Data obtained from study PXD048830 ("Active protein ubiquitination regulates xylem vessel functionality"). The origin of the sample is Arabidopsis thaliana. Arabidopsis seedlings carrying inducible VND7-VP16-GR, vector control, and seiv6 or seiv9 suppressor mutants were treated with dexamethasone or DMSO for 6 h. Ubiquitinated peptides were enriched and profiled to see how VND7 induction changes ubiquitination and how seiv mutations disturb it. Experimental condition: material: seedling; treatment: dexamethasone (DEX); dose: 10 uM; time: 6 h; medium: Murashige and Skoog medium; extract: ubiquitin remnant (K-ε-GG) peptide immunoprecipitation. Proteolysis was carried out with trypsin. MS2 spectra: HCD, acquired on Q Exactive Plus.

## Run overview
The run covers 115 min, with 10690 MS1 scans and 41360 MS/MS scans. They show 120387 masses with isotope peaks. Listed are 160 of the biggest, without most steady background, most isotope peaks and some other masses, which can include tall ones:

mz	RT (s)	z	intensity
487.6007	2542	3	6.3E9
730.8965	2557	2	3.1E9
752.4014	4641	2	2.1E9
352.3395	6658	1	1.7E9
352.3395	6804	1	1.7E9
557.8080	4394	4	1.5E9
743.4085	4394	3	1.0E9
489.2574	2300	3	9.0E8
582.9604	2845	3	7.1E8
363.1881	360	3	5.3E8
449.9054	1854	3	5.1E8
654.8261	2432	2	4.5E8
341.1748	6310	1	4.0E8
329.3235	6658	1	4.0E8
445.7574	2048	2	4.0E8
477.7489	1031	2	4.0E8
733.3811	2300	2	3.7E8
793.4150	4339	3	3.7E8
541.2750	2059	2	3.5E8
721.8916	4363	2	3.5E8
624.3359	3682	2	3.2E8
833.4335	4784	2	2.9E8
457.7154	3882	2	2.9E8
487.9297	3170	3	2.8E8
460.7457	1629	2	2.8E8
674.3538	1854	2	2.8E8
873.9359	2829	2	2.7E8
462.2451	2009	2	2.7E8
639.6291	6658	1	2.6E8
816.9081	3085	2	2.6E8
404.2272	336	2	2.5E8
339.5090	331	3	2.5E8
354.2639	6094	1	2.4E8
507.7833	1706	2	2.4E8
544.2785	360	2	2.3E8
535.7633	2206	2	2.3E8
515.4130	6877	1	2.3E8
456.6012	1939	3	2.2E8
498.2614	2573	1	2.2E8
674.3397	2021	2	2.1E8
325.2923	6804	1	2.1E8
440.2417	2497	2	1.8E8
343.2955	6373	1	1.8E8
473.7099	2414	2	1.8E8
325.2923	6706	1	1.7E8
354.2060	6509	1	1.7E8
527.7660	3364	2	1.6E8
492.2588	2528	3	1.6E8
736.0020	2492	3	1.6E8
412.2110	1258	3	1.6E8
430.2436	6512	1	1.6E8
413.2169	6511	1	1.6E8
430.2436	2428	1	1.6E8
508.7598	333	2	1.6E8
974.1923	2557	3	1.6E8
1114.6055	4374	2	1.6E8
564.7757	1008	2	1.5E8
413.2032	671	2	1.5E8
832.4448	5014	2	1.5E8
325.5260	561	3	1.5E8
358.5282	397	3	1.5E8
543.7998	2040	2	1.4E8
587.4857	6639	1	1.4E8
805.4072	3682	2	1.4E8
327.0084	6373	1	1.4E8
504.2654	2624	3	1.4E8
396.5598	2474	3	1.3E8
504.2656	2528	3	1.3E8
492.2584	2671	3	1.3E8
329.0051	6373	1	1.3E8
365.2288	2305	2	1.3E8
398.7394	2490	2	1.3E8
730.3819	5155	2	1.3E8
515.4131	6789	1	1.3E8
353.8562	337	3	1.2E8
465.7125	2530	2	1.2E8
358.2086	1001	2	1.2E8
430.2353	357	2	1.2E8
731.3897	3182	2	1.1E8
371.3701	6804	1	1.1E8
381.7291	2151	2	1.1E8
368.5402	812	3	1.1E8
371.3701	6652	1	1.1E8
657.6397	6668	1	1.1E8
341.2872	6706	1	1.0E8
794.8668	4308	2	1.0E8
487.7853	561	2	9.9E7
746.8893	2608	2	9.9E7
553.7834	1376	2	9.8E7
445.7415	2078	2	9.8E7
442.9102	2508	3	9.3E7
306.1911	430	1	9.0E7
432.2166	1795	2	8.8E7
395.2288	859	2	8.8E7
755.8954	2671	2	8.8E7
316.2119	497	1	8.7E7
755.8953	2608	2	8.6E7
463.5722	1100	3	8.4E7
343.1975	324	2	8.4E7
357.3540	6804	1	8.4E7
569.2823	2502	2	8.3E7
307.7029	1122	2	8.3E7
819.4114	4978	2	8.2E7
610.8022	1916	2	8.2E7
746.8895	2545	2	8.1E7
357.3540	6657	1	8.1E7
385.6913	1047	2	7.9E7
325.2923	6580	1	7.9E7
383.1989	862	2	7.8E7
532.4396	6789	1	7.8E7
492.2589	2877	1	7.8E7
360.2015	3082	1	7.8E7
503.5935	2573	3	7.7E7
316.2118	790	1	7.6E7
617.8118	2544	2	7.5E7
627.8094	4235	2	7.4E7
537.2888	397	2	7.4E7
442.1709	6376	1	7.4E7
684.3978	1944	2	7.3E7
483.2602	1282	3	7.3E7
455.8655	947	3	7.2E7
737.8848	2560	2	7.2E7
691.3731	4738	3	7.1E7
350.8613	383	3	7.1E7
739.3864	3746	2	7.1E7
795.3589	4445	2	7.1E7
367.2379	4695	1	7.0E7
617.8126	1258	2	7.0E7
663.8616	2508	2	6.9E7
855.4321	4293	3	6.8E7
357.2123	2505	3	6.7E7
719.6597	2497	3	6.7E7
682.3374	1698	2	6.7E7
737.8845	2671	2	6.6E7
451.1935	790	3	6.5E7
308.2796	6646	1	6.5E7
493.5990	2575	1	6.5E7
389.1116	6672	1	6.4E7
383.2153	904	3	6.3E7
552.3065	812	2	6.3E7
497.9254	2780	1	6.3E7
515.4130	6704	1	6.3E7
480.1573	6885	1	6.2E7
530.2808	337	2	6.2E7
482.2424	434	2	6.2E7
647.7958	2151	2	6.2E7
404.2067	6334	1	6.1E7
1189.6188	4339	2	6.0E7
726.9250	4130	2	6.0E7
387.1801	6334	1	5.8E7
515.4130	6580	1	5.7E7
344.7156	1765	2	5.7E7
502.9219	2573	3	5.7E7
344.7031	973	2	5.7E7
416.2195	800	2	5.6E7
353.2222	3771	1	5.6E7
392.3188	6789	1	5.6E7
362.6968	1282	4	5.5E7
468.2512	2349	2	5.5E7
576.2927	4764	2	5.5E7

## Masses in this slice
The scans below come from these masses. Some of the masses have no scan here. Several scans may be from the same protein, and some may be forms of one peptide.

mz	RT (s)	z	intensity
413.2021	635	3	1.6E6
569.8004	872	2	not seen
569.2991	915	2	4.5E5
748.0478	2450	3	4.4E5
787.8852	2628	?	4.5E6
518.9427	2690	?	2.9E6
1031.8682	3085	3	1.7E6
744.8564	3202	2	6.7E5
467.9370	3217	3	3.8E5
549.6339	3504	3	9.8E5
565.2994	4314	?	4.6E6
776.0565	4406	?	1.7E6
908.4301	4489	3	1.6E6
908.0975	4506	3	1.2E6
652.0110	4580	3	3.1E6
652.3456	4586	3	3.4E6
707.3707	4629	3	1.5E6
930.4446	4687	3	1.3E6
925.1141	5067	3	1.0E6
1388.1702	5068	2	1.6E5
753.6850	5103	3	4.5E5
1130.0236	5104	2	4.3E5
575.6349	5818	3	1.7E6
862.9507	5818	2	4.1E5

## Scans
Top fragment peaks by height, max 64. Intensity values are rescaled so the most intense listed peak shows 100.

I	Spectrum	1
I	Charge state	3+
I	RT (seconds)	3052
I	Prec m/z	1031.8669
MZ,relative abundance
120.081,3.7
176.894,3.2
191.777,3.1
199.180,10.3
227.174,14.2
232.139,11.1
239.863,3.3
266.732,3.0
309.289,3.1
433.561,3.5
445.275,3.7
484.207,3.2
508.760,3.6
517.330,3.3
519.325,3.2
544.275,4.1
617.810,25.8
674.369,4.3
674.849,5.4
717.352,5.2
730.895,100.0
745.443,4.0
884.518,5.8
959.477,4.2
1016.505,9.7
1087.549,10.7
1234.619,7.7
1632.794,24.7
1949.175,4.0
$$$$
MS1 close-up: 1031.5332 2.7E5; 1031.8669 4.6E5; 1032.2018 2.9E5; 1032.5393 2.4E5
Peaks accounted for: nothing assigned
Top hit: unknown

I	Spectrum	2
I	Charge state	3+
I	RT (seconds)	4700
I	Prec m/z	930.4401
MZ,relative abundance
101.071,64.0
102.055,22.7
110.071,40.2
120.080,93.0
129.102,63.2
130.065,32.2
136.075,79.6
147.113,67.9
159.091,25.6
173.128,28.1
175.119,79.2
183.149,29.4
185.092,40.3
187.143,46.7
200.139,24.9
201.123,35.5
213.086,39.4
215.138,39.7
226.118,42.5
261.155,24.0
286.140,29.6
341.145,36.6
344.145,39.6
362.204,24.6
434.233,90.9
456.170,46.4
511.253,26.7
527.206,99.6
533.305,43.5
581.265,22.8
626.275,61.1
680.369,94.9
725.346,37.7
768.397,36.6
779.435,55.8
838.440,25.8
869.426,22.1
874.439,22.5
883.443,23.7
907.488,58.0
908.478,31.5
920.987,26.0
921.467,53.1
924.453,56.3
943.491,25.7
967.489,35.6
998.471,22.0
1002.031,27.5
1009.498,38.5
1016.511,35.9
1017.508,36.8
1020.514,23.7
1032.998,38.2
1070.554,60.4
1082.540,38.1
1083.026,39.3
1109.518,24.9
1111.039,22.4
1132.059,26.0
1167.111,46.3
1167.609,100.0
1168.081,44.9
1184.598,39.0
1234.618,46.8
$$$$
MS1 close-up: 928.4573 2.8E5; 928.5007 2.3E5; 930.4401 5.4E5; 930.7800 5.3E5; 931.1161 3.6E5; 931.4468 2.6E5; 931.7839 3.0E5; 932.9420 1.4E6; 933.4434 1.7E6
Peaks accounted for:
y1+ 175.119
y4+ 434.233
y5+ 533.305
y6+ 680.369
y7+ 779.435
y8+ 907.488
y9+ 1070.554
y10+ 1184.598
y16++ 1032.998
y17++ 1082.540
y18++ 1132.059
b2+ 213.086
b3+ 341.145
b4+ 456.170
b5+ 527.206
b6+ 626.275
b7+ 725.346
a2+ 185.092
p-H2O+++ 924.453
internal PQ 226.118
internal DAV 286.140
Q immonium 101.071
E immonium 102.055
F immonium 120.080
Y immonium 136.075
Top hit: DPQDAVVAEQYM[Oxidation]K[GG]NYQVFVSTAR
How sure: 90%
Next best: none
Protein: Ubiquitin-conjugating enzyme E2 27 (UBC27, Q9FI61)

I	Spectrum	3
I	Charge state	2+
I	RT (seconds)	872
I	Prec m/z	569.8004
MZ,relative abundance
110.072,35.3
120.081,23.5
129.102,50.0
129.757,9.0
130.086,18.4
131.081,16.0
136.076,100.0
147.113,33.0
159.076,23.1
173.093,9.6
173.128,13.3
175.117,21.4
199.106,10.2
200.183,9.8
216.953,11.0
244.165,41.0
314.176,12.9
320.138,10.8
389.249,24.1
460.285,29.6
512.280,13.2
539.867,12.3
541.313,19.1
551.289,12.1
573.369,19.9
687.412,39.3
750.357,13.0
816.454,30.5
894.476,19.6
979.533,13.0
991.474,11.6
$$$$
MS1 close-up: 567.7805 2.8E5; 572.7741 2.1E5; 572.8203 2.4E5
Peaks accounted for:
y1+ 147.113
y2+ 389.249
y3+ 460.285
y4+ 573.369
y5+ 687.412
y6+ 816.454
b2+ 159.076
b8+ 991.474
y1-H2O+ 129.102
y1-NH3+ 130.086
a2+ 131.081
Y immonium 136.076
Top hit: ASYENIAK[GG]K as its M+1 isotope
How sure: 99%
Next best: none
Protein: Rac-like GTP-binding protein ARAC4 (ARAC4, Q38919)

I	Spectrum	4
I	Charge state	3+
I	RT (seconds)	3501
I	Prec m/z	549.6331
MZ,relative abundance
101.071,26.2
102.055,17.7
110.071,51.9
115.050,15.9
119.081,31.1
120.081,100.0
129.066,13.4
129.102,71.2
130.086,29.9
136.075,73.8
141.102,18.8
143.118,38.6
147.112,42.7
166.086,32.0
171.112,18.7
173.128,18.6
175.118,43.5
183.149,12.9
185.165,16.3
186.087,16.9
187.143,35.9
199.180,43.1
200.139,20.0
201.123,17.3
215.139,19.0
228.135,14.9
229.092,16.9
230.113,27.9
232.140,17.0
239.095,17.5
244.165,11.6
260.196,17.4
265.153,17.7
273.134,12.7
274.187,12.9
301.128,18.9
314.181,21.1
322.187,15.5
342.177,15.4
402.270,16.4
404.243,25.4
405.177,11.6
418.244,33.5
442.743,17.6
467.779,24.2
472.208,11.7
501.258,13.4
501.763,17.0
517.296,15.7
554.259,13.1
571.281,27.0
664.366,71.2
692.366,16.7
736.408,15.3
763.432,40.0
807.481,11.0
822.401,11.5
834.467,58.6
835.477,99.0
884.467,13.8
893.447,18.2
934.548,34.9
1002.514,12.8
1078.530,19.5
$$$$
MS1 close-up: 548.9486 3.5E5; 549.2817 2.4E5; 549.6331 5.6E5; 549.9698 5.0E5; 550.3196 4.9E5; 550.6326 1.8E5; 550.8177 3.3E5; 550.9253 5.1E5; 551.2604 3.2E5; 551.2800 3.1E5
Peaks accounted for:
y1+ 147.112
y2+ 260.196
y4+ 402.270
y5+ 517.296
y6+ 664.366
y7+ 763.432
y8+ 834.467
b2+ 230.113
b4+ 472.208
b5+ 571.281
y1-H2O+ 129.102
y1-NH3+ 130.086
b5-NH3+ 554.259
internal QNV 342.177
internal FDAA 405.177
Q immonium 101.071
F immonium 120.081
Top hit: TQQNVK[GG]AVFDAAIK
How sure: 99%
Next best: none
Protein: Rac-like GTP-binding protein ARAC4 (ARAC4, Q38919) (or a close relative)

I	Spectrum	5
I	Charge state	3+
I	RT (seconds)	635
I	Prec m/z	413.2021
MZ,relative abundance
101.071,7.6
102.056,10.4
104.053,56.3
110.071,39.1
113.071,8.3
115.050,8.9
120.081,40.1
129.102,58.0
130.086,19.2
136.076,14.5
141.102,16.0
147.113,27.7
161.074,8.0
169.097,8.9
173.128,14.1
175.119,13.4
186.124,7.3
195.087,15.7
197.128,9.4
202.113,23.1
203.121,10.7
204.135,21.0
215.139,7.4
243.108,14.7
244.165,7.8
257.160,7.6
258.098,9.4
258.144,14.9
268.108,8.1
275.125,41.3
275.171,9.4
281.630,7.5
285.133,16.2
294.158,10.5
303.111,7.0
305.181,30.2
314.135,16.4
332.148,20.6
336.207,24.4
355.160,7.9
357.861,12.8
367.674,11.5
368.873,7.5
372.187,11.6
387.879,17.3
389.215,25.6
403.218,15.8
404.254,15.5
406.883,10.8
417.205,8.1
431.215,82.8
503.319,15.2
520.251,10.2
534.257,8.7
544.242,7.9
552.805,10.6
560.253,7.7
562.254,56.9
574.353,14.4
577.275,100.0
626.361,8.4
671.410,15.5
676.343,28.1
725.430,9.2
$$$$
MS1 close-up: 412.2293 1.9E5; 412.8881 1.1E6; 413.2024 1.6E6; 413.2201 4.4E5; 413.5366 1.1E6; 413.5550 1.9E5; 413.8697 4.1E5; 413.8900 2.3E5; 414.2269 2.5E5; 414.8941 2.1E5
Peaks accounted for:
y1+ 147.113
y2+ 275.171
y3+ 389.215
y4+ 520.251
y5+ 577.275
y6+ 676.343
b2+ 275.125
b3+ 332.148
b4+ 431.215
b5+ 562.254
b5++ 281.630
y1-H2O+ 129.102
y1-NH3+ 130.086
y2-H2O+ 257.160
y2-NH3+ 258.144
y3-NH3+ 372.187
y5-NH3+ 560.253
b3-H2O+ 314.135
b5-H2O+ 544.242
a4+ 403.218
a5+ 534.257
internal HG 195.087
internal NQ 243.108
internal HGV 294.158
internal GMN 303.111
Q immonium 101.071
M immonium 104.053
H immonium 110.071
Top hit: HHGVMVGMNQK
How sure: 99%
Next best: none
Protein: Actin-8 (ACT8, Q96293) (or a close relative)

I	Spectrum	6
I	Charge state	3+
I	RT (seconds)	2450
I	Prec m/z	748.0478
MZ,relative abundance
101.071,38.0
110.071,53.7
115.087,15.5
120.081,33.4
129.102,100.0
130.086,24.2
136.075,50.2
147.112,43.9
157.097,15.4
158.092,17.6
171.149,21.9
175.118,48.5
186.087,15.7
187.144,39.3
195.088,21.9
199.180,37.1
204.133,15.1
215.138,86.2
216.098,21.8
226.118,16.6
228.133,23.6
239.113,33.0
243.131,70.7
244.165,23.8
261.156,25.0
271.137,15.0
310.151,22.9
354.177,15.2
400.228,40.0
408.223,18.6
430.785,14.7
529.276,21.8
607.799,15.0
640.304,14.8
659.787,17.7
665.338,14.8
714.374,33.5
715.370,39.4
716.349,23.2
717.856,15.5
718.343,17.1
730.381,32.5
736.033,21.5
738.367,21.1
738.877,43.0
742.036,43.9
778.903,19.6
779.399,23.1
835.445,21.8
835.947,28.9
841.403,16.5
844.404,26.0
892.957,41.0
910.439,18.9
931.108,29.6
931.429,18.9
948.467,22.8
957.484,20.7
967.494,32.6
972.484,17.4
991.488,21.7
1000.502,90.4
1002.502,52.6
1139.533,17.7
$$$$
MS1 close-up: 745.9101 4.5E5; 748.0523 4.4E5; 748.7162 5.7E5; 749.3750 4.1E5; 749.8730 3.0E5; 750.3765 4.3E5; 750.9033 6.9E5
Peaks accounted for:
y1+ 175.118
y3+ 400.228
y4+ 529.276
y6+ 715.370
y7+ 844.404
y8+ 957.484
y12++ 778.903
y13++ 835.445
y14++ 892.957
y16++ 1000.502
b2+ 243.131
y1-NH3+ 158.092
y15-NH3++ 948.467
y16-H2O++ 991.488
b9-H2O+ 1139.533
a2+ 215.138
p-H2O+++ 742.036
Q immonium 101.071
y12++ 13C 779.399
y13++ 13C 835.947
Top hit: LESQDLK[GG]NDKLESVEPQR
How sure: 55%
Next best: LESQDLKNDK[GG]LESVEPQR (40%)
These differ only in where the modification sits.
Protein: ABC transporter C family member 3 (ABCC3, Q9LK64)

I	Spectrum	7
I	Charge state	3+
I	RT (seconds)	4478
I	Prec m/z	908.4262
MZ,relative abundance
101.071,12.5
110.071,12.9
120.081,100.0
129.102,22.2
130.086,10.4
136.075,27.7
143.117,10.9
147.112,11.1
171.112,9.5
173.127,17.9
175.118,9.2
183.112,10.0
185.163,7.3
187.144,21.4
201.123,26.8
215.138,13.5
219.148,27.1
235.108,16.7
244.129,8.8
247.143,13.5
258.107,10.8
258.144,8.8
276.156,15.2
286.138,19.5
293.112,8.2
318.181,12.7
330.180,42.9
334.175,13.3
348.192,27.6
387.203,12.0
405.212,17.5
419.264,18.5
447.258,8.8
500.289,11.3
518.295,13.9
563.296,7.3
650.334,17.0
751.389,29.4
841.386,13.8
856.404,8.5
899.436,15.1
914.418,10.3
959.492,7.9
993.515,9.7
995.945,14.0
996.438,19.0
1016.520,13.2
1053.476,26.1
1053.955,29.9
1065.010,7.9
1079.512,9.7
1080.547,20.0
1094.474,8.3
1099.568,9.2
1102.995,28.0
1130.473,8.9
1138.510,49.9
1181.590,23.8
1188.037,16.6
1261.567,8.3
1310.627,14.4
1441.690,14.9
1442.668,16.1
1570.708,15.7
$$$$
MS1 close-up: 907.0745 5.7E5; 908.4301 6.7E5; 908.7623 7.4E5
Peaks accounted for:
y1+ 147.112
y2+ 276.156
y5+ 563.296
y6+ 650.334
y7+ 751.389
y8+ 993.515
y9+ 1080.547
y10+ 1181.590
y11+ 1310.627
y12+ 1441.690
y13+ 1570.708
y15++ 914.418
y16++ 995.945
y17++ 1053.476
y18++ 1102.995
y19++ 1138.510
y20++ 1188.037
y21++ 1261.567
b2+ 201.123
b3+ 348.192
b4+ 447.258
b5+ 518.295
y1-H2O+ 129.102
y1-NH3+ 130.086
y2-H2O+ 258.144
y14-NH3++ 841.386
y18-NH3++ 1094.474
b2-H2O+ 183.112
b3-H2O+ 330.180
b5-H2O+ 500.289
a2+ 173.127
a4+ 419.264
internal VA-CO 143.117
internal VA 171.112
internal FV-CO 219.148
internal SF 235.108
internal FV 247.143
internal EQ 258.107
internal AVD 286.138
internal YE 293.112
internal FVA 318.181
internal SFV 334.175
internal SFVA 405.212
Q immonium 101.071
F immonium 120.081
Y immonium 136.075
Top hit: LSFVAVDYEQEMETSK[GG]TSSSIEK as its M+1 isotope
How sure: 90%
Next best: LSFVAVDYEQ[Deamidated]EMETSK[GG]TSSSIEK (10%)
Deamidation and a 13C precursor both add about 1 Da.
Protein: Actin-8 (ACT8, Q96293) (or a close relative)

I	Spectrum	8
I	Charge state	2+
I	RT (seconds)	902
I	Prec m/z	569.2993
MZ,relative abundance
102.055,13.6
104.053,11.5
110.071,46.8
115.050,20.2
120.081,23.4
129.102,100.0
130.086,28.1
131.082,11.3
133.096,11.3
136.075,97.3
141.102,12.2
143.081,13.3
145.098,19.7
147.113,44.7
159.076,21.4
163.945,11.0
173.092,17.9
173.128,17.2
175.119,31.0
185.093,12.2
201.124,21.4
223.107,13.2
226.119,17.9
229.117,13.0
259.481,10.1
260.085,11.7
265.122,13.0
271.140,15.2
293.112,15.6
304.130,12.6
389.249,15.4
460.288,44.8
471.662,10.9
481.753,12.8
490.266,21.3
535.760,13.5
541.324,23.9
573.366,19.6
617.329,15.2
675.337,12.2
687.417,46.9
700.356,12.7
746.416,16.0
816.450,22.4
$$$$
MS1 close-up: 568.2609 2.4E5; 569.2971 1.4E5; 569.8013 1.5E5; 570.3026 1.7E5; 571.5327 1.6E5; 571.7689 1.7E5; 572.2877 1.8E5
Peaks accounted for:
y1+ 147.113
y2+ 389.249
y3+ 460.288
y4+ 573.366
y5+ 687.417
y6+ 816.450
y7++ 490.266
b2+ 159.076
y1-H2O+ 129.102
y1-NH3+ 130.086
y7-NH3++ 481.753
b3-H2O+ 304.130
a2+ 131.082
internal YE 293.112
E immonium 102.055
Y immonium 136.075
Top hit: ASYENIAK[GG]K
How sure: 98%
Next best: none
Protein: Rac-like GTP-binding protein ARAC4 (ARAC4, Q38919)

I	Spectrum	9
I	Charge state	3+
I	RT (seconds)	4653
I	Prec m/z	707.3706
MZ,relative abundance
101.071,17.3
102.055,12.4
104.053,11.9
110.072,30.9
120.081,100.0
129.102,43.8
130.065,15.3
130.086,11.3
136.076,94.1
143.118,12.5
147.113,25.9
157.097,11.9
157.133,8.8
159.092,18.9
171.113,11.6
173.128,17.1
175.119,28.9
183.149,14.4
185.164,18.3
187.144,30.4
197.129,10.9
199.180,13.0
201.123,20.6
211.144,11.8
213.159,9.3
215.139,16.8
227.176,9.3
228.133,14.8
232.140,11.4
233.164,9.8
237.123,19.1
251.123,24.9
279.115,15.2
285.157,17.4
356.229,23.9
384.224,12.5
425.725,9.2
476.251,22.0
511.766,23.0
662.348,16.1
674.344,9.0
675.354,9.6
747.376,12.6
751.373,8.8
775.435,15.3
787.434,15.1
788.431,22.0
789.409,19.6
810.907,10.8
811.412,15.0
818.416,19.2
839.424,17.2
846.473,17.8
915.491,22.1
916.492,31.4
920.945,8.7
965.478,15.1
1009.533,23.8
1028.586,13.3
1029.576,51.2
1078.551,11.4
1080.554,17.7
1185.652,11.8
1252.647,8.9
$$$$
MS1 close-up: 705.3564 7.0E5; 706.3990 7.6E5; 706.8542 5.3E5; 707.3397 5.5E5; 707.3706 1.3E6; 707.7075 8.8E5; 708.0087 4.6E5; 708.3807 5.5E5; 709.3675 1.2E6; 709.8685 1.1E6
Peaks accounted for:
y1+ 147.113
y5+ 662.348
y6+ 775.435
y7+ 846.473
y8+ 1009.533
y9+ 1080.554
y11+ 1252.647
y1-H2O+ 129.102
y1-NH3+ 130.086
b10-H2O+ 751.373
a2+ 157.097
a3+ 228.133
Y immonium 136.076
Top hit: SPAAAAAAASVTAAYAIAK[GG]SDK
How sure: 90%
Next best: none
Protein: At5g04420 (T32M21_20, Q9LZ83)
Probable co-eluting peptide: GGIGVIQIDEAALR (2+, m/z 706.40): y1+ 175.119, b4+ 285.157, b5+ 384.224, y6+ 674.344, y7+ 787.434, y8+ 915.491

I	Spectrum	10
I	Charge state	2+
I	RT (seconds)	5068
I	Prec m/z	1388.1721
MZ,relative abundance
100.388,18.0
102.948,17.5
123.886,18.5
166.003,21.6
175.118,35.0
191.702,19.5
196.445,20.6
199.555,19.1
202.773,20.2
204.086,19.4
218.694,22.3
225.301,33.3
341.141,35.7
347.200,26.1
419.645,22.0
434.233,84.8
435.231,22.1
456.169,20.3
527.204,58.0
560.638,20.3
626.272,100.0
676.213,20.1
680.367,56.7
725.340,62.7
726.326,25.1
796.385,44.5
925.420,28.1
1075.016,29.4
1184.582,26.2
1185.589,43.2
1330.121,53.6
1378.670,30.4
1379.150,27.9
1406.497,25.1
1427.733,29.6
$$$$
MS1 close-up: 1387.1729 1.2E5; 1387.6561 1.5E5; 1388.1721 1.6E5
Peaks accounted for:
y1+ 175.118
y3+ 347.200
y4+ 434.233
y6+ 680.367
y10+ 1185.589
y11+ 1427.733
y17++ 1075.016
y22++ 1330.121
b3+ 341.141
b4+ 456.169
b5+ 527.204
b6+ 626.272
b7+ 725.340
b8+ 796.385
b9+ 925.420
p-NH3++ 1379.150
Top hit: DPQDAVVAEQYMK[GG]N[Deamidated]YQVFVSTAR as its M+1 isotope
How sure: 45%
Next best: DPQDAVVAEQYMK[GG]NYQVFVSTAR as its M+2 isotope (25%); DPQDAVVAEQYMK[GG]NYQ[Deamidated]VFVSTAR as its M+1 isotope (20%)
Deamidation and a 13C precursor both add about 1 Da.
Protein: Ubiquitin-conjugating enzyme E2 27 (UBC27, Q9FI61)

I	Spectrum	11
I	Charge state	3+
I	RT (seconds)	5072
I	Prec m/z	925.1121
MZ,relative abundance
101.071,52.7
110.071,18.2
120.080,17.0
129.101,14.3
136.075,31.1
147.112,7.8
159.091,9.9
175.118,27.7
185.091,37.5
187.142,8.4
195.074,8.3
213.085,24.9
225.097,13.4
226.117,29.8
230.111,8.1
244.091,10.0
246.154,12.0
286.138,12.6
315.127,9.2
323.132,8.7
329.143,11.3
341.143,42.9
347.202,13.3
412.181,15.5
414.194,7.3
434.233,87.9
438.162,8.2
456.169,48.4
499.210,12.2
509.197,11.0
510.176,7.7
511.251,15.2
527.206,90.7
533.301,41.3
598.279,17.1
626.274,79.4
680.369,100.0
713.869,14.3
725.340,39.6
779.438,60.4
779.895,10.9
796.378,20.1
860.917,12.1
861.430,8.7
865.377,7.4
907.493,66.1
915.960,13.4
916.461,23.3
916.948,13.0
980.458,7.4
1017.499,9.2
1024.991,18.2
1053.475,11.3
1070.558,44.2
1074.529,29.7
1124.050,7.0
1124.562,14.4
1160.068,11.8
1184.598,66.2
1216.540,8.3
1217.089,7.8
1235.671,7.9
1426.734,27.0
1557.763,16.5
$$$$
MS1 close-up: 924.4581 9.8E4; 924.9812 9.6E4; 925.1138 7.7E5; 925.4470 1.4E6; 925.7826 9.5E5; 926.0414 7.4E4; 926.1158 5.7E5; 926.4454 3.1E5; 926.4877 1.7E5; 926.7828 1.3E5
Relative to scan 2, this peptide measures about 15.98 Da lighter. Recurring here: that scan's y1+, y4+, y5+, y6+, y7+, y8+, y9+ and y10+. Moved by the same mass, divided by the ion's charge: that scan's y16++ to 1024.991, y17++ to 1074.529, y18++ to 1124.050.
Peaks accounted for:
y1+ 175.118
y2+ 246.154
y3+ 347.202
y4+ 434.233
y5+ 533.301
y6+ 680.369
y7+ 779.438
y8+ 907.493
y9+ 1070.558
y10+ 1184.598
y11+ 1426.734
y11++ 713.869
y12+ 1557.763
y13++ 860.917
y16++ 1024.991
y17++ 1074.529
y18++ 1124.050
y20++ 1217.089
b2+ 213.085
b3+ 341.143
b4+ 456.169
b5+ 527.206
b6+ 626.274
b7+ 725.340
b8+ 796.378
b10+ 1053.475
b11+ 1216.540
y15-H2O++ 980.458
b2-H2O+ 195.074
b3-H2O+ 323.132
b4-H2O+ 438.162
b5-H2O+ 509.197
b5-NH3+ 510.176
a2+ 185.091
a5+ 499.210
a6+ 598.279
internal PQ 226.117
internal QD 244.091
internal DAV 286.138
internal QDA 315.127
internal AEQ 329.143
internal PQDA 412.181
internal QDAV 414.194
internal PQDAV 511.251
Q immonium 101.071
F immonium 120.080
Y immonium 136.075
Top hit: DPQDAVVAEQYMK[GG]NYQVFVSTAR
How sure: 99%
Next best: none
Protein: Ubiquitin-conjugating enzyme E2 27 (UBC27, Q9FI61)

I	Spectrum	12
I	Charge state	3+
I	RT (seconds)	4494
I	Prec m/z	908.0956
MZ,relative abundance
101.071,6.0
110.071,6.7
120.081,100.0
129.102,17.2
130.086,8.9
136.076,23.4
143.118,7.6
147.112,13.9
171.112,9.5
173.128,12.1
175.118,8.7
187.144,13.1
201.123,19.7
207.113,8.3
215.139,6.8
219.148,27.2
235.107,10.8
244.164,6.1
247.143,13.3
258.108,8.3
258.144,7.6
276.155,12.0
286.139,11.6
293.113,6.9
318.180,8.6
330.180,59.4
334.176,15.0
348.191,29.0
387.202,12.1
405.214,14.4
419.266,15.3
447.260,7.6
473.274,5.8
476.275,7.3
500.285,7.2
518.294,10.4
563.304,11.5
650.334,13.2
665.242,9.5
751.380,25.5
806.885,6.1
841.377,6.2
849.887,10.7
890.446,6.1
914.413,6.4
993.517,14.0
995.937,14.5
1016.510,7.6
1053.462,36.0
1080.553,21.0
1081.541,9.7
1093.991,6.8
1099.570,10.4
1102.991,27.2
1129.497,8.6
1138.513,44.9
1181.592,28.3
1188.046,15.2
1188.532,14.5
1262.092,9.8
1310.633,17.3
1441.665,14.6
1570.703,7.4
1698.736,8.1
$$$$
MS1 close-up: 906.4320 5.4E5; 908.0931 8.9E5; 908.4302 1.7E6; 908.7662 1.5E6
Peaks accounted for:
y1+ 147.112
y2+ 276.155
y4+ 476.275
y5+ 563.304
y6+ 650.334
y7+ 751.380
y8+ 993.517
y9+ 1080.553
y10+ 1181.592
y11+ 1310.633
y12+ 1441.665
y13+ 1570.703
y14++ 849.887
y15++ 914.413
y16++ 995.937
y17++ 1053.462
y18++ 1102.991
y19++ 1138.513
y20++ 1188.046
b2+ 201.123
b3+ 348.191
b4+ 447.260
b5+ 518.294
y1-H2O+ 129.102
y1-NH3+ 130.086
y2-H2O+ 258.144
y14-NH3++ 841.377
y18-H2O++ 1093.991
y19-H2O++ 1129.497
b3-H2O+ 330.180
b5-H2O+ 500.285
a2+ 173.128
a4+ 419.266
internal VA-CO 143.118
internal VA 171.112
internal SF-CO 207.113
internal FV-CO 219.148
internal SF 235.107
internal FV 247.143
internal EQ 258.108
internal AVD 286.139
internal YE 293.113
internal FVA 318.180
internal SFV 334.176
internal SFVA 405.214
Q immonium 101.071
F immonium 120.081
Y immonium 136.076
Top hit: LSFVAVDYEQEMETSK[GG]TSSSIEK
How sure: 99%
Next best: none
Protein: Actin-8 (ACT8, Q96293) (or a close relative)

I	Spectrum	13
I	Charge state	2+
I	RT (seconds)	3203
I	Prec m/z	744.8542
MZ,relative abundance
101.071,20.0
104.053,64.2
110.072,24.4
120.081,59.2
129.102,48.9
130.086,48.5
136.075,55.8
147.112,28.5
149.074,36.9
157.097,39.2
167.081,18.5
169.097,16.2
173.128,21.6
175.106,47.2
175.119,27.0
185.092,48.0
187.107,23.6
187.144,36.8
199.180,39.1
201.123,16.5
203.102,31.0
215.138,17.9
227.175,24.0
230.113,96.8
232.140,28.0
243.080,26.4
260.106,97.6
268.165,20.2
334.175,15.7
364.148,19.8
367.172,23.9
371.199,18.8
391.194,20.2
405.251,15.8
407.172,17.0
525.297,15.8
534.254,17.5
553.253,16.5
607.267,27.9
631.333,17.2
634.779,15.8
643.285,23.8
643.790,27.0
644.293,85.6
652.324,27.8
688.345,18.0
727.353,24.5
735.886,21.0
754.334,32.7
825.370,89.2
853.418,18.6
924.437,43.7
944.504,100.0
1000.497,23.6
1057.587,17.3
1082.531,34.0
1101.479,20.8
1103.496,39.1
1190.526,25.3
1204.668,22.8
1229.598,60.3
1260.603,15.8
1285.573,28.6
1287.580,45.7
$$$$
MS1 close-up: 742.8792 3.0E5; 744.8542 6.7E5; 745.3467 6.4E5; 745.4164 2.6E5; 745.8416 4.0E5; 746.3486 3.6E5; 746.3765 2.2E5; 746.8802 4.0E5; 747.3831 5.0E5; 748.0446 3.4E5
Peaks accounted for:
y2+ 230.113
y3+ 367.172
y4+ 553.253
y5+ 652.324
y8+ 1082.531
y9+ 1229.598
b2+ 260.106
b3+ 407.172
b2-NH3+ 243.080
Q immonium 101.071
M immonium 104.053
H immonium 110.072
F immonium 120.081
Top hit: MQFSTK[GG]VWHPN
How sure: 99%
Next best: none
Protein: Ubiquitin-conjugating enzyme E2 27 (UBC27, Q9FI61)

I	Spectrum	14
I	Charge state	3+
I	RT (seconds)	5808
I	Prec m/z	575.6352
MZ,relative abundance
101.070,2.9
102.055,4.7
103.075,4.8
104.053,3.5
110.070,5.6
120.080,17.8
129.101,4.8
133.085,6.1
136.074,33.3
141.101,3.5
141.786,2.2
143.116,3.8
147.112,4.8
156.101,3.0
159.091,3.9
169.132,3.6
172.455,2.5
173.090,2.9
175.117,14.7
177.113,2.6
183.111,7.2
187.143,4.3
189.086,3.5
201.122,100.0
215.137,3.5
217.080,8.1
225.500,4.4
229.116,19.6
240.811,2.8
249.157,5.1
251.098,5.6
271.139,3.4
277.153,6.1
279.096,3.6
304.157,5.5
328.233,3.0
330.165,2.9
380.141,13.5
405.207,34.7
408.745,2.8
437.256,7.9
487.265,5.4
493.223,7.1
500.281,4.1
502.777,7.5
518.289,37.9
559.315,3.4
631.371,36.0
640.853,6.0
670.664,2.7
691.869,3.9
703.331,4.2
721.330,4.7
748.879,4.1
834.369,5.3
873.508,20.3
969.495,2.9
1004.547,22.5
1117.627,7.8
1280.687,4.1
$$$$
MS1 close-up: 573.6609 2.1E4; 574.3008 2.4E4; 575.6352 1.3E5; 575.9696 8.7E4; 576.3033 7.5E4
Peaks accounted for:
y1+ 175.117
y2+ 304.157
y3+ 405.207
y4+ 518.289
y5+ 631.371
y6+ 873.508
y6++ 437.256
y7+ 1004.547
y7++ 502.777
y8+ 1117.627
y8++ 559.315
y9+ 1280.687
y9++ 640.853
y11++ 748.879
b2+ 229.116
b3+ 330.165
b6+ 721.330
y4-H2O+ 500.281
b6-H2O+ 703.331
b7-H2O+ 834.369
a2+ 201.122
internal LT-CO 187.143
internal TD-CO 189.086
internal LT 215.137
internal TD 217.080
internal YL-CO 249.157
internal DY-CO 251.098
internal YL 277.153
internal DY 279.096
internal TDY 380.141
internal LMK[GG] 487.265
internal LTDY 493.223
E immonium 102.055
M immonium 104.053
Y immonium 136.074
Top hit: DLTDYLMK[GG]ILTER
How sure: 99%
Next best: none
Protein: Actin-8 (ACT8, Q96293) (or a close relative)

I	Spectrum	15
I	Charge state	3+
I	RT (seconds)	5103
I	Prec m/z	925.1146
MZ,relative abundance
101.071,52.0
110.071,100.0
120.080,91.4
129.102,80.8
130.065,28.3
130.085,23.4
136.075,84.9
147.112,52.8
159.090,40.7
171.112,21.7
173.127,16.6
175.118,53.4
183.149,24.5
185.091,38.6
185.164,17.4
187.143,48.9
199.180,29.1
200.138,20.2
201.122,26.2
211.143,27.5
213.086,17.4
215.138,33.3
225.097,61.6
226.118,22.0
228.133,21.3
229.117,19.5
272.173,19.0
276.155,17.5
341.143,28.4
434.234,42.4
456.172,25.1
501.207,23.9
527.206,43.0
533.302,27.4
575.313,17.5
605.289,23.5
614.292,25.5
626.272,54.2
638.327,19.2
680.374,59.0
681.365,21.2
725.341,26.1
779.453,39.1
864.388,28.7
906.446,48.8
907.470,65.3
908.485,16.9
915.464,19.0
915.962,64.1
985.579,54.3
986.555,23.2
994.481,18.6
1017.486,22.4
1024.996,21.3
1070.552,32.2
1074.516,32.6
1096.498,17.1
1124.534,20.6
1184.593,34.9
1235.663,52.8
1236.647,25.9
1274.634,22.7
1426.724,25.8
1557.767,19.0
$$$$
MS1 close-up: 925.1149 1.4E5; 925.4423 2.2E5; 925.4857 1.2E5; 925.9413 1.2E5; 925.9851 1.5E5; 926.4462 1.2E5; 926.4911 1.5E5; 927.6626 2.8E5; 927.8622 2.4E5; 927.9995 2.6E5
The same precursor as scan 11. The peaks in common include that scan's y5+, y6+, y9+, y10+, y11+, y12+, y16++ and y17++.
Peaks accounted for:
y1+ 175.118
y4+ 434.234
y5+ 533.302
y6+ 680.374
y9+ 1070.552
y10+ 1184.593
y11+ 1426.724
y12+ 1557.767
y16++ 1024.996
y17++ 1074.516
b2+ 213.086
b3+ 341.143
b4+ 456.172
b5+ 527.206
b6+ 626.272
b7+ 725.341
y14-H2O++ 915.962
a2+ 185.091
Q immonium 101.071
F immonium 120.080
Y immonium 136.075
Top hit: DPQDAVVAEQYMK[GG]NYQVFVSTAR
How sure: 99%
Next best: none
Protein: Ubiquitin-conjugating enzyme E2 27 (UBC27, Q9FI61)

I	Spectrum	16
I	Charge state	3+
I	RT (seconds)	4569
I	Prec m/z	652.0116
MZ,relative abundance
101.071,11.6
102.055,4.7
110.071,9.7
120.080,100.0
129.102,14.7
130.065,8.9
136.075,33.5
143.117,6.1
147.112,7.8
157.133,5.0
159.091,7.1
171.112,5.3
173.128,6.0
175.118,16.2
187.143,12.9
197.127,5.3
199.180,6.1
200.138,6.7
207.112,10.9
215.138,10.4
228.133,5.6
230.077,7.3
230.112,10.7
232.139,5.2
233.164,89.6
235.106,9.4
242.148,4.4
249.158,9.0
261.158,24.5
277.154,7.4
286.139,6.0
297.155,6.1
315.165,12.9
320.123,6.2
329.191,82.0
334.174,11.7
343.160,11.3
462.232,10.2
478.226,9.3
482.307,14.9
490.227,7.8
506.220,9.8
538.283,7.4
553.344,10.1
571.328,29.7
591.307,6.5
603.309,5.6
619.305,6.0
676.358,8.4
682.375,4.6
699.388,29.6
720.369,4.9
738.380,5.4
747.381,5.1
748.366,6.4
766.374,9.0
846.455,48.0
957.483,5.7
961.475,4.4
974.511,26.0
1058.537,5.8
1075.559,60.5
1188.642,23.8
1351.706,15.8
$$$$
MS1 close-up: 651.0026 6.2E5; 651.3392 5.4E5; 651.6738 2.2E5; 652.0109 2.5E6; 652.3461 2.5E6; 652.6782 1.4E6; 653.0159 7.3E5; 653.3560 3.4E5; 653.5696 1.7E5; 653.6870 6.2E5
Peaks accounted for:
y1+ 175.118
y2+ 232.139
y3+ 329.191
y4+ 571.328
y5+ 699.388
y6+ 846.455
y7+ 974.511
y8+ 1075.559
y8++ 538.283
y9+ 1188.642
y10+ 1351.706
y10++ 676.358
b2+ 261.158
b5+ 490.227
b6+ 603.309
b7+ 766.374
y7-NH3+ 957.483
y8-NH3+ 1058.537
b7-H2O+ 748.366
a2+ 233.164
a5+ 462.232
a7+ 738.380
internal GL-CO 143.117
internal GL 171.112
internal IT-CO 187.143
internal IT-H2O 197.127
internal IT 215.138
internal GDG 230.077
internal TQ 230.112
internal LY-CO 249.158
internal LY 277.154
internal DGL 286.139
internal FGD 320.123
internal GLY 334.174
internal GDGL 343.160
Q immonium 101.071
F immonium 120.080
Y immonium 136.075
Top hit: IFGDGLYITQFQK[GG]PGR
How sure: 99%
Next best: none
Protein: soluble epoxide hydrolase (AT9943_LOCUS13297, A0A7G2ERS0)

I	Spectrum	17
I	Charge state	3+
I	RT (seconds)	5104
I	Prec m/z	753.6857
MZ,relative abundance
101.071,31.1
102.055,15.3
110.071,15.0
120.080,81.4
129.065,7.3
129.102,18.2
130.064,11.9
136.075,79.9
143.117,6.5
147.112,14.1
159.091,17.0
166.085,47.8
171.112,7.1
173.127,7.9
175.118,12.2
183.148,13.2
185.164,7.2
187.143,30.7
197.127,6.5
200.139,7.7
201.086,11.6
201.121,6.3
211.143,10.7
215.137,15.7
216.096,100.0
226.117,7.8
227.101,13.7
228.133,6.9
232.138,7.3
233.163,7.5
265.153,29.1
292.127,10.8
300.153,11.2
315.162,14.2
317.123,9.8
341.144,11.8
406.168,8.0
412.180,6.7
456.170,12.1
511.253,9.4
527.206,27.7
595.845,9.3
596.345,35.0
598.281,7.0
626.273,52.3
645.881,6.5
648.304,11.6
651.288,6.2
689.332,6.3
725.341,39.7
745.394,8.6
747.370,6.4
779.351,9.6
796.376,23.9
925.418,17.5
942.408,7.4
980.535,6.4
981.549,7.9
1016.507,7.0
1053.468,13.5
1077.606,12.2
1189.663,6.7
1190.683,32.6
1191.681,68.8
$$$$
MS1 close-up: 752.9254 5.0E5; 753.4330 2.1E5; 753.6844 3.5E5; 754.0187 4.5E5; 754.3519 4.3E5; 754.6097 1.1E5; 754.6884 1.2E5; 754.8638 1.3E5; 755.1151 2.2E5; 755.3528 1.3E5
Compared with scan 11, the neutral mass is about 514.28 Da lighter. Recurring here: scan 11's b3+, b4+, b5+, b6+, b7+ and b8+. Moved by the same mass: that scan's y6+ to 166.085 (y1+ here), y7+ to 265.153 (y2+ here).
Peaks accounted for:
y1+ 166.085
y2+ 265.153
b3+ 341.144
b4+ 456.170
b5+ 527.206
b6+ 626.273
b7+ 725.341
b8+ 796.376
b9+ 925.418
b8-NH3+ 779.351
a6+ 598.281
internal VAE 300.153
internal NYQ 406.168
internal PQDA 412.180
internal K[GG]NYQ 648.304
internal YMK[GG]N 651.288
Q immonium 101.071
E immonium 102.055
F immonium 120.080
Y immonium 136.075
Top hit: DPQDAVVAEQYMK[GG]NYQVF
How sure: 99%
Next best: none
Protein: Ubiquitin-conjugating enzyme E2 27 (UBC27, Q9FI61)

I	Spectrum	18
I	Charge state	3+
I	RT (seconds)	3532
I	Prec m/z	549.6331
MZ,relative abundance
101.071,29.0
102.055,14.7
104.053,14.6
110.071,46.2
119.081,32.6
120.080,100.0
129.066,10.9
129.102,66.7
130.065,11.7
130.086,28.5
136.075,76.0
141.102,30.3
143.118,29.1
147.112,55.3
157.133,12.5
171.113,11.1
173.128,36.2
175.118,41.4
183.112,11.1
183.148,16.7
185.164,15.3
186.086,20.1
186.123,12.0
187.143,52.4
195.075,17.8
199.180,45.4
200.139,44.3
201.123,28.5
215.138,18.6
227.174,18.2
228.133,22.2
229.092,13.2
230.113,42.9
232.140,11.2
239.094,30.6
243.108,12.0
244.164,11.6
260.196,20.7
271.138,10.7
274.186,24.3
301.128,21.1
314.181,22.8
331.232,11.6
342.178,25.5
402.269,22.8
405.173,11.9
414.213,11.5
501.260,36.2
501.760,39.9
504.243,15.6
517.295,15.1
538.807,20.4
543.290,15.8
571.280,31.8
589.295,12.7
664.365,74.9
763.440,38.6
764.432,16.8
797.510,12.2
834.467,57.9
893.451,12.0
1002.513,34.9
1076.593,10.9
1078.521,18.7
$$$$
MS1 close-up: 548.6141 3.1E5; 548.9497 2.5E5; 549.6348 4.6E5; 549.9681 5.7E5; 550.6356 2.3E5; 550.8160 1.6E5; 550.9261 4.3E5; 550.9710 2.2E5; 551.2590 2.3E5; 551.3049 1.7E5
Same precursor as scan 4. Shared peaks include that scan's b5+, y1+, y2+, y4+, y5+, y6+, y7+ and y8+.
Peaks accounted for:
y1+ 147.112
y2+ 260.196
y3+ 331.232
y4+ 402.269
y5+ 517.295
y6+ 664.365
y7+ 763.440
y8+ 834.467
y9+ 1076.593
y9++ 538.807
b2+ 230.113
b5+ 571.280
y1-H2O+ 129.102
y1-NH3+ 130.086
a5+ 543.290
internal QNV 342.178
internal FDAA 405.173
Q immonium 101.071
F immonium 120.080
Top hit: TQQNVK[GG]AVFDAAIK
How sure: 99%
Next best: none
Protein: Rac-like GTP-binding protein ARAC4 (ARAC4, Q38919) (or a close relative)

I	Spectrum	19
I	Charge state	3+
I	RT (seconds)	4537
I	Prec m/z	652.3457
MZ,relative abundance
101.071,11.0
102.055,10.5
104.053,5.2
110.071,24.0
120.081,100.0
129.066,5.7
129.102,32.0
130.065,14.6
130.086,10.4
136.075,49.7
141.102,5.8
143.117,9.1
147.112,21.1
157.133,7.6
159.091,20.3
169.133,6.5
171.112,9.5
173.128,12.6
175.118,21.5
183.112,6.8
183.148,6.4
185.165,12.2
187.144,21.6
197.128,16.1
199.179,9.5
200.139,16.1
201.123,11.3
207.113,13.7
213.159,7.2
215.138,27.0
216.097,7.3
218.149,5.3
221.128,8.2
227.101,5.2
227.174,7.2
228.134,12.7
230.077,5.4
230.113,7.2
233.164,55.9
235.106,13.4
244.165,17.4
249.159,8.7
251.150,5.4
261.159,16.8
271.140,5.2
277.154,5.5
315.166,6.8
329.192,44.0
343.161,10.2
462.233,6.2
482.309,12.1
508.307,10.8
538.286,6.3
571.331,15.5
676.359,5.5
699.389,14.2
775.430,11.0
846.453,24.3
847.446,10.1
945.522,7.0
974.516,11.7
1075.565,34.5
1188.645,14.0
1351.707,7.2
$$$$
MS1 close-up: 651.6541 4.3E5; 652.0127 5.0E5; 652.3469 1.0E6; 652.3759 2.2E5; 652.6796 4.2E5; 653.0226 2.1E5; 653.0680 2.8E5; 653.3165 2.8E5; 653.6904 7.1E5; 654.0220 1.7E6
Peaks accounted for:
y1+ 175.118
y3+ 329.192
y4+ 571.331
y5+ 699.389
y6+ 846.453
y7+ 974.516
y8+ 1075.565
y8++ 538.286
y9+ 1188.645
y10+ 1351.707
y10++ 676.359
y14++ 847.446
b2+ 261.159
a2+ 233.164
internal GL-CO 143.117
internal GL 171.112
internal IT-CO 187.144
internal IT-H2O 197.128
internal IT 215.138
internal GDG 230.077
internal TQ 230.113
internal LY-CO 249.159
internal LY 277.154
internal GDGL 343.161
Q immonium 101.071
F immonium 120.081
Y immonium 136.075
Top hit: IFGDGLYITQFQK[GG]PGR as its M+1 isotope
How sure: 99%
Next best: none
Protein: soluble epoxide hydrolase (AT9943_LOCUS13297, A0A7G2ERS0)

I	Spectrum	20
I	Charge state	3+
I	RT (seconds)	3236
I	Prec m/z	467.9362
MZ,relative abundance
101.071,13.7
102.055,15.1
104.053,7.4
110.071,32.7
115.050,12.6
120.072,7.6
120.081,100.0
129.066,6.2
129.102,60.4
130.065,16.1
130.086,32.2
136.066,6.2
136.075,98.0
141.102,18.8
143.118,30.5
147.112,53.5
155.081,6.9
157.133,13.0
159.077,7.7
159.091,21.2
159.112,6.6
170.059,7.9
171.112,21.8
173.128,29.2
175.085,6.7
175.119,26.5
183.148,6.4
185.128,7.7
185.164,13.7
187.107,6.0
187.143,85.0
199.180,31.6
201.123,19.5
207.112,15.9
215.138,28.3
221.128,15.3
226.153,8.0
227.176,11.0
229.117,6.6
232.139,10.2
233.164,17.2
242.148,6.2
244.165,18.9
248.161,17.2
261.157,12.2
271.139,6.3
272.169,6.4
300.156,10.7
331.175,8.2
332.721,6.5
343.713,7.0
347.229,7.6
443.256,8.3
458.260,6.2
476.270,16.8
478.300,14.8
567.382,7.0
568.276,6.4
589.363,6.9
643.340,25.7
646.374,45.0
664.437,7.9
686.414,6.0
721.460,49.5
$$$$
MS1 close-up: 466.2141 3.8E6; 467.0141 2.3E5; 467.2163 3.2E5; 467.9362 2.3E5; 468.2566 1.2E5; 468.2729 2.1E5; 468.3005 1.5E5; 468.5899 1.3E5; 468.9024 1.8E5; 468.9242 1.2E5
Peaks accounted for:
y1+ 147.112
y2+ 248.161
y3+ 347.229
y4+ 476.270
y5+ 589.363
y6+ 646.374
b3+ 443.256
b5+ 643.340
y1-H2O+ 129.102
y1-NH3+ 130.086
y4-H2O+ 458.260
E immonium 102.055
Top hit: SK[GG]IEALGLEVTK
How sure: 98%
Next best: none
Protein: Ecotropic viral integration site protein (At2g44360, A0A178VTQ0)

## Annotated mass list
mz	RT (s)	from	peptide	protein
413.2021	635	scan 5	HHGVMVGMNQK	ACT8 (or a close relative)
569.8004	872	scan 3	ASYENIAK[GG]K as its M+1 isotope	ARAC4
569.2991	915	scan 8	ASYENIAK[GG]K	ARAC4
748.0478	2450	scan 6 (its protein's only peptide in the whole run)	LESQDLK[GG]NDKLESVEPQR (site uncertain)	ABCC3 (rests on one peptide)
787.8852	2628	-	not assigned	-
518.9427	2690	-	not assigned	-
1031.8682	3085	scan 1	not assigned	-
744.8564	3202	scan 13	MQFSTK[GG]VWHPN	UBC27
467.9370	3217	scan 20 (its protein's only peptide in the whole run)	SK[GG]IEALGLEVTK	Ecotropic viral integration site protein (A0A178VTQ0) (rests on one peptide)
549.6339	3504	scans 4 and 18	TQQNVK[GG]AVFDAAIK	ARAC4 (or a close relative)
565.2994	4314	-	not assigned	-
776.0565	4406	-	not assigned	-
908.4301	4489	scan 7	LSFVAVDYEQEMETSK[GG]TSSSIEK as its M+1 isotope	ACT8 (or a close relative)
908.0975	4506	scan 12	LSFVAVDYEQEMETSK[GG]TSSSIEK	ACT8 (or a close relative)
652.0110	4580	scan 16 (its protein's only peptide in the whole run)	IFGDGLYITQFQK[GG]PGR	soluble epoxide hydrolase (A0A7G2ERS0) (rests on one peptide)
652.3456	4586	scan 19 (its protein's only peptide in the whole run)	IFGDGLYITQFQK[GG]PGR as its M+1 isotope	soluble epoxide hydrolase (A0A7G2ERS0) (rests on one peptide)
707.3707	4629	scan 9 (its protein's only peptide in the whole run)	SPAAAAAAASVTAAYAIAK[GG]SDK	At5g04420 (Q9LZ83) (rests on one peptide)
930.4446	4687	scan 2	DPQDAVVAEQYM[Oxidation]K[GG]NYQVFVSTAR	UBC27
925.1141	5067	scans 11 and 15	DPQDAVVAEQYMK[GG]NYQVFVSTAR	UBC27
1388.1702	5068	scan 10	DPQDAVVAEQYMK[GG]N[Deamidated]YQVFVSTAR as its M+1 isotope (uncertain)	UBC27
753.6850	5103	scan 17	DPQDAVVAEQYMK[GG]NYQVF	UBC27
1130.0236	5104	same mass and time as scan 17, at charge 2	DPQDAVVAEQYMK[GG]NYQVF	UBC27
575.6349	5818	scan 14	DLTDYLMK[GG]ILTER	ACT8 (or a close relative)
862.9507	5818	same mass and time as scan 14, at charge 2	DLTDYLMK[GG]ILTER	ACT8 (or a close relative)

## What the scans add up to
- Scans 2, 10, 11, 13, 15 and 17: 3 peptides of Ubiquitin-conjugating enzyme E2 27 (UBC27, Q9FI61). These scans cover residues 69-79 and 120-142 of its 192 residues.
- Scans 3, 4, 8 and 18: 2 peptides of Rac-like GTP-binding protein ARAC4 (ARAC4, Q38919). These scans cover residues 90-98 and 161-174 of its 195 residues. 1 of the peptides could also come from a close relative.
- Scans 5, 7, 12 and 14: 3 peptides of Actin-8 (ACT8, Q96293). These scans cover residues 42-52, 186-198 and 218-240 of its 377 residues. Each could also come from a close relative.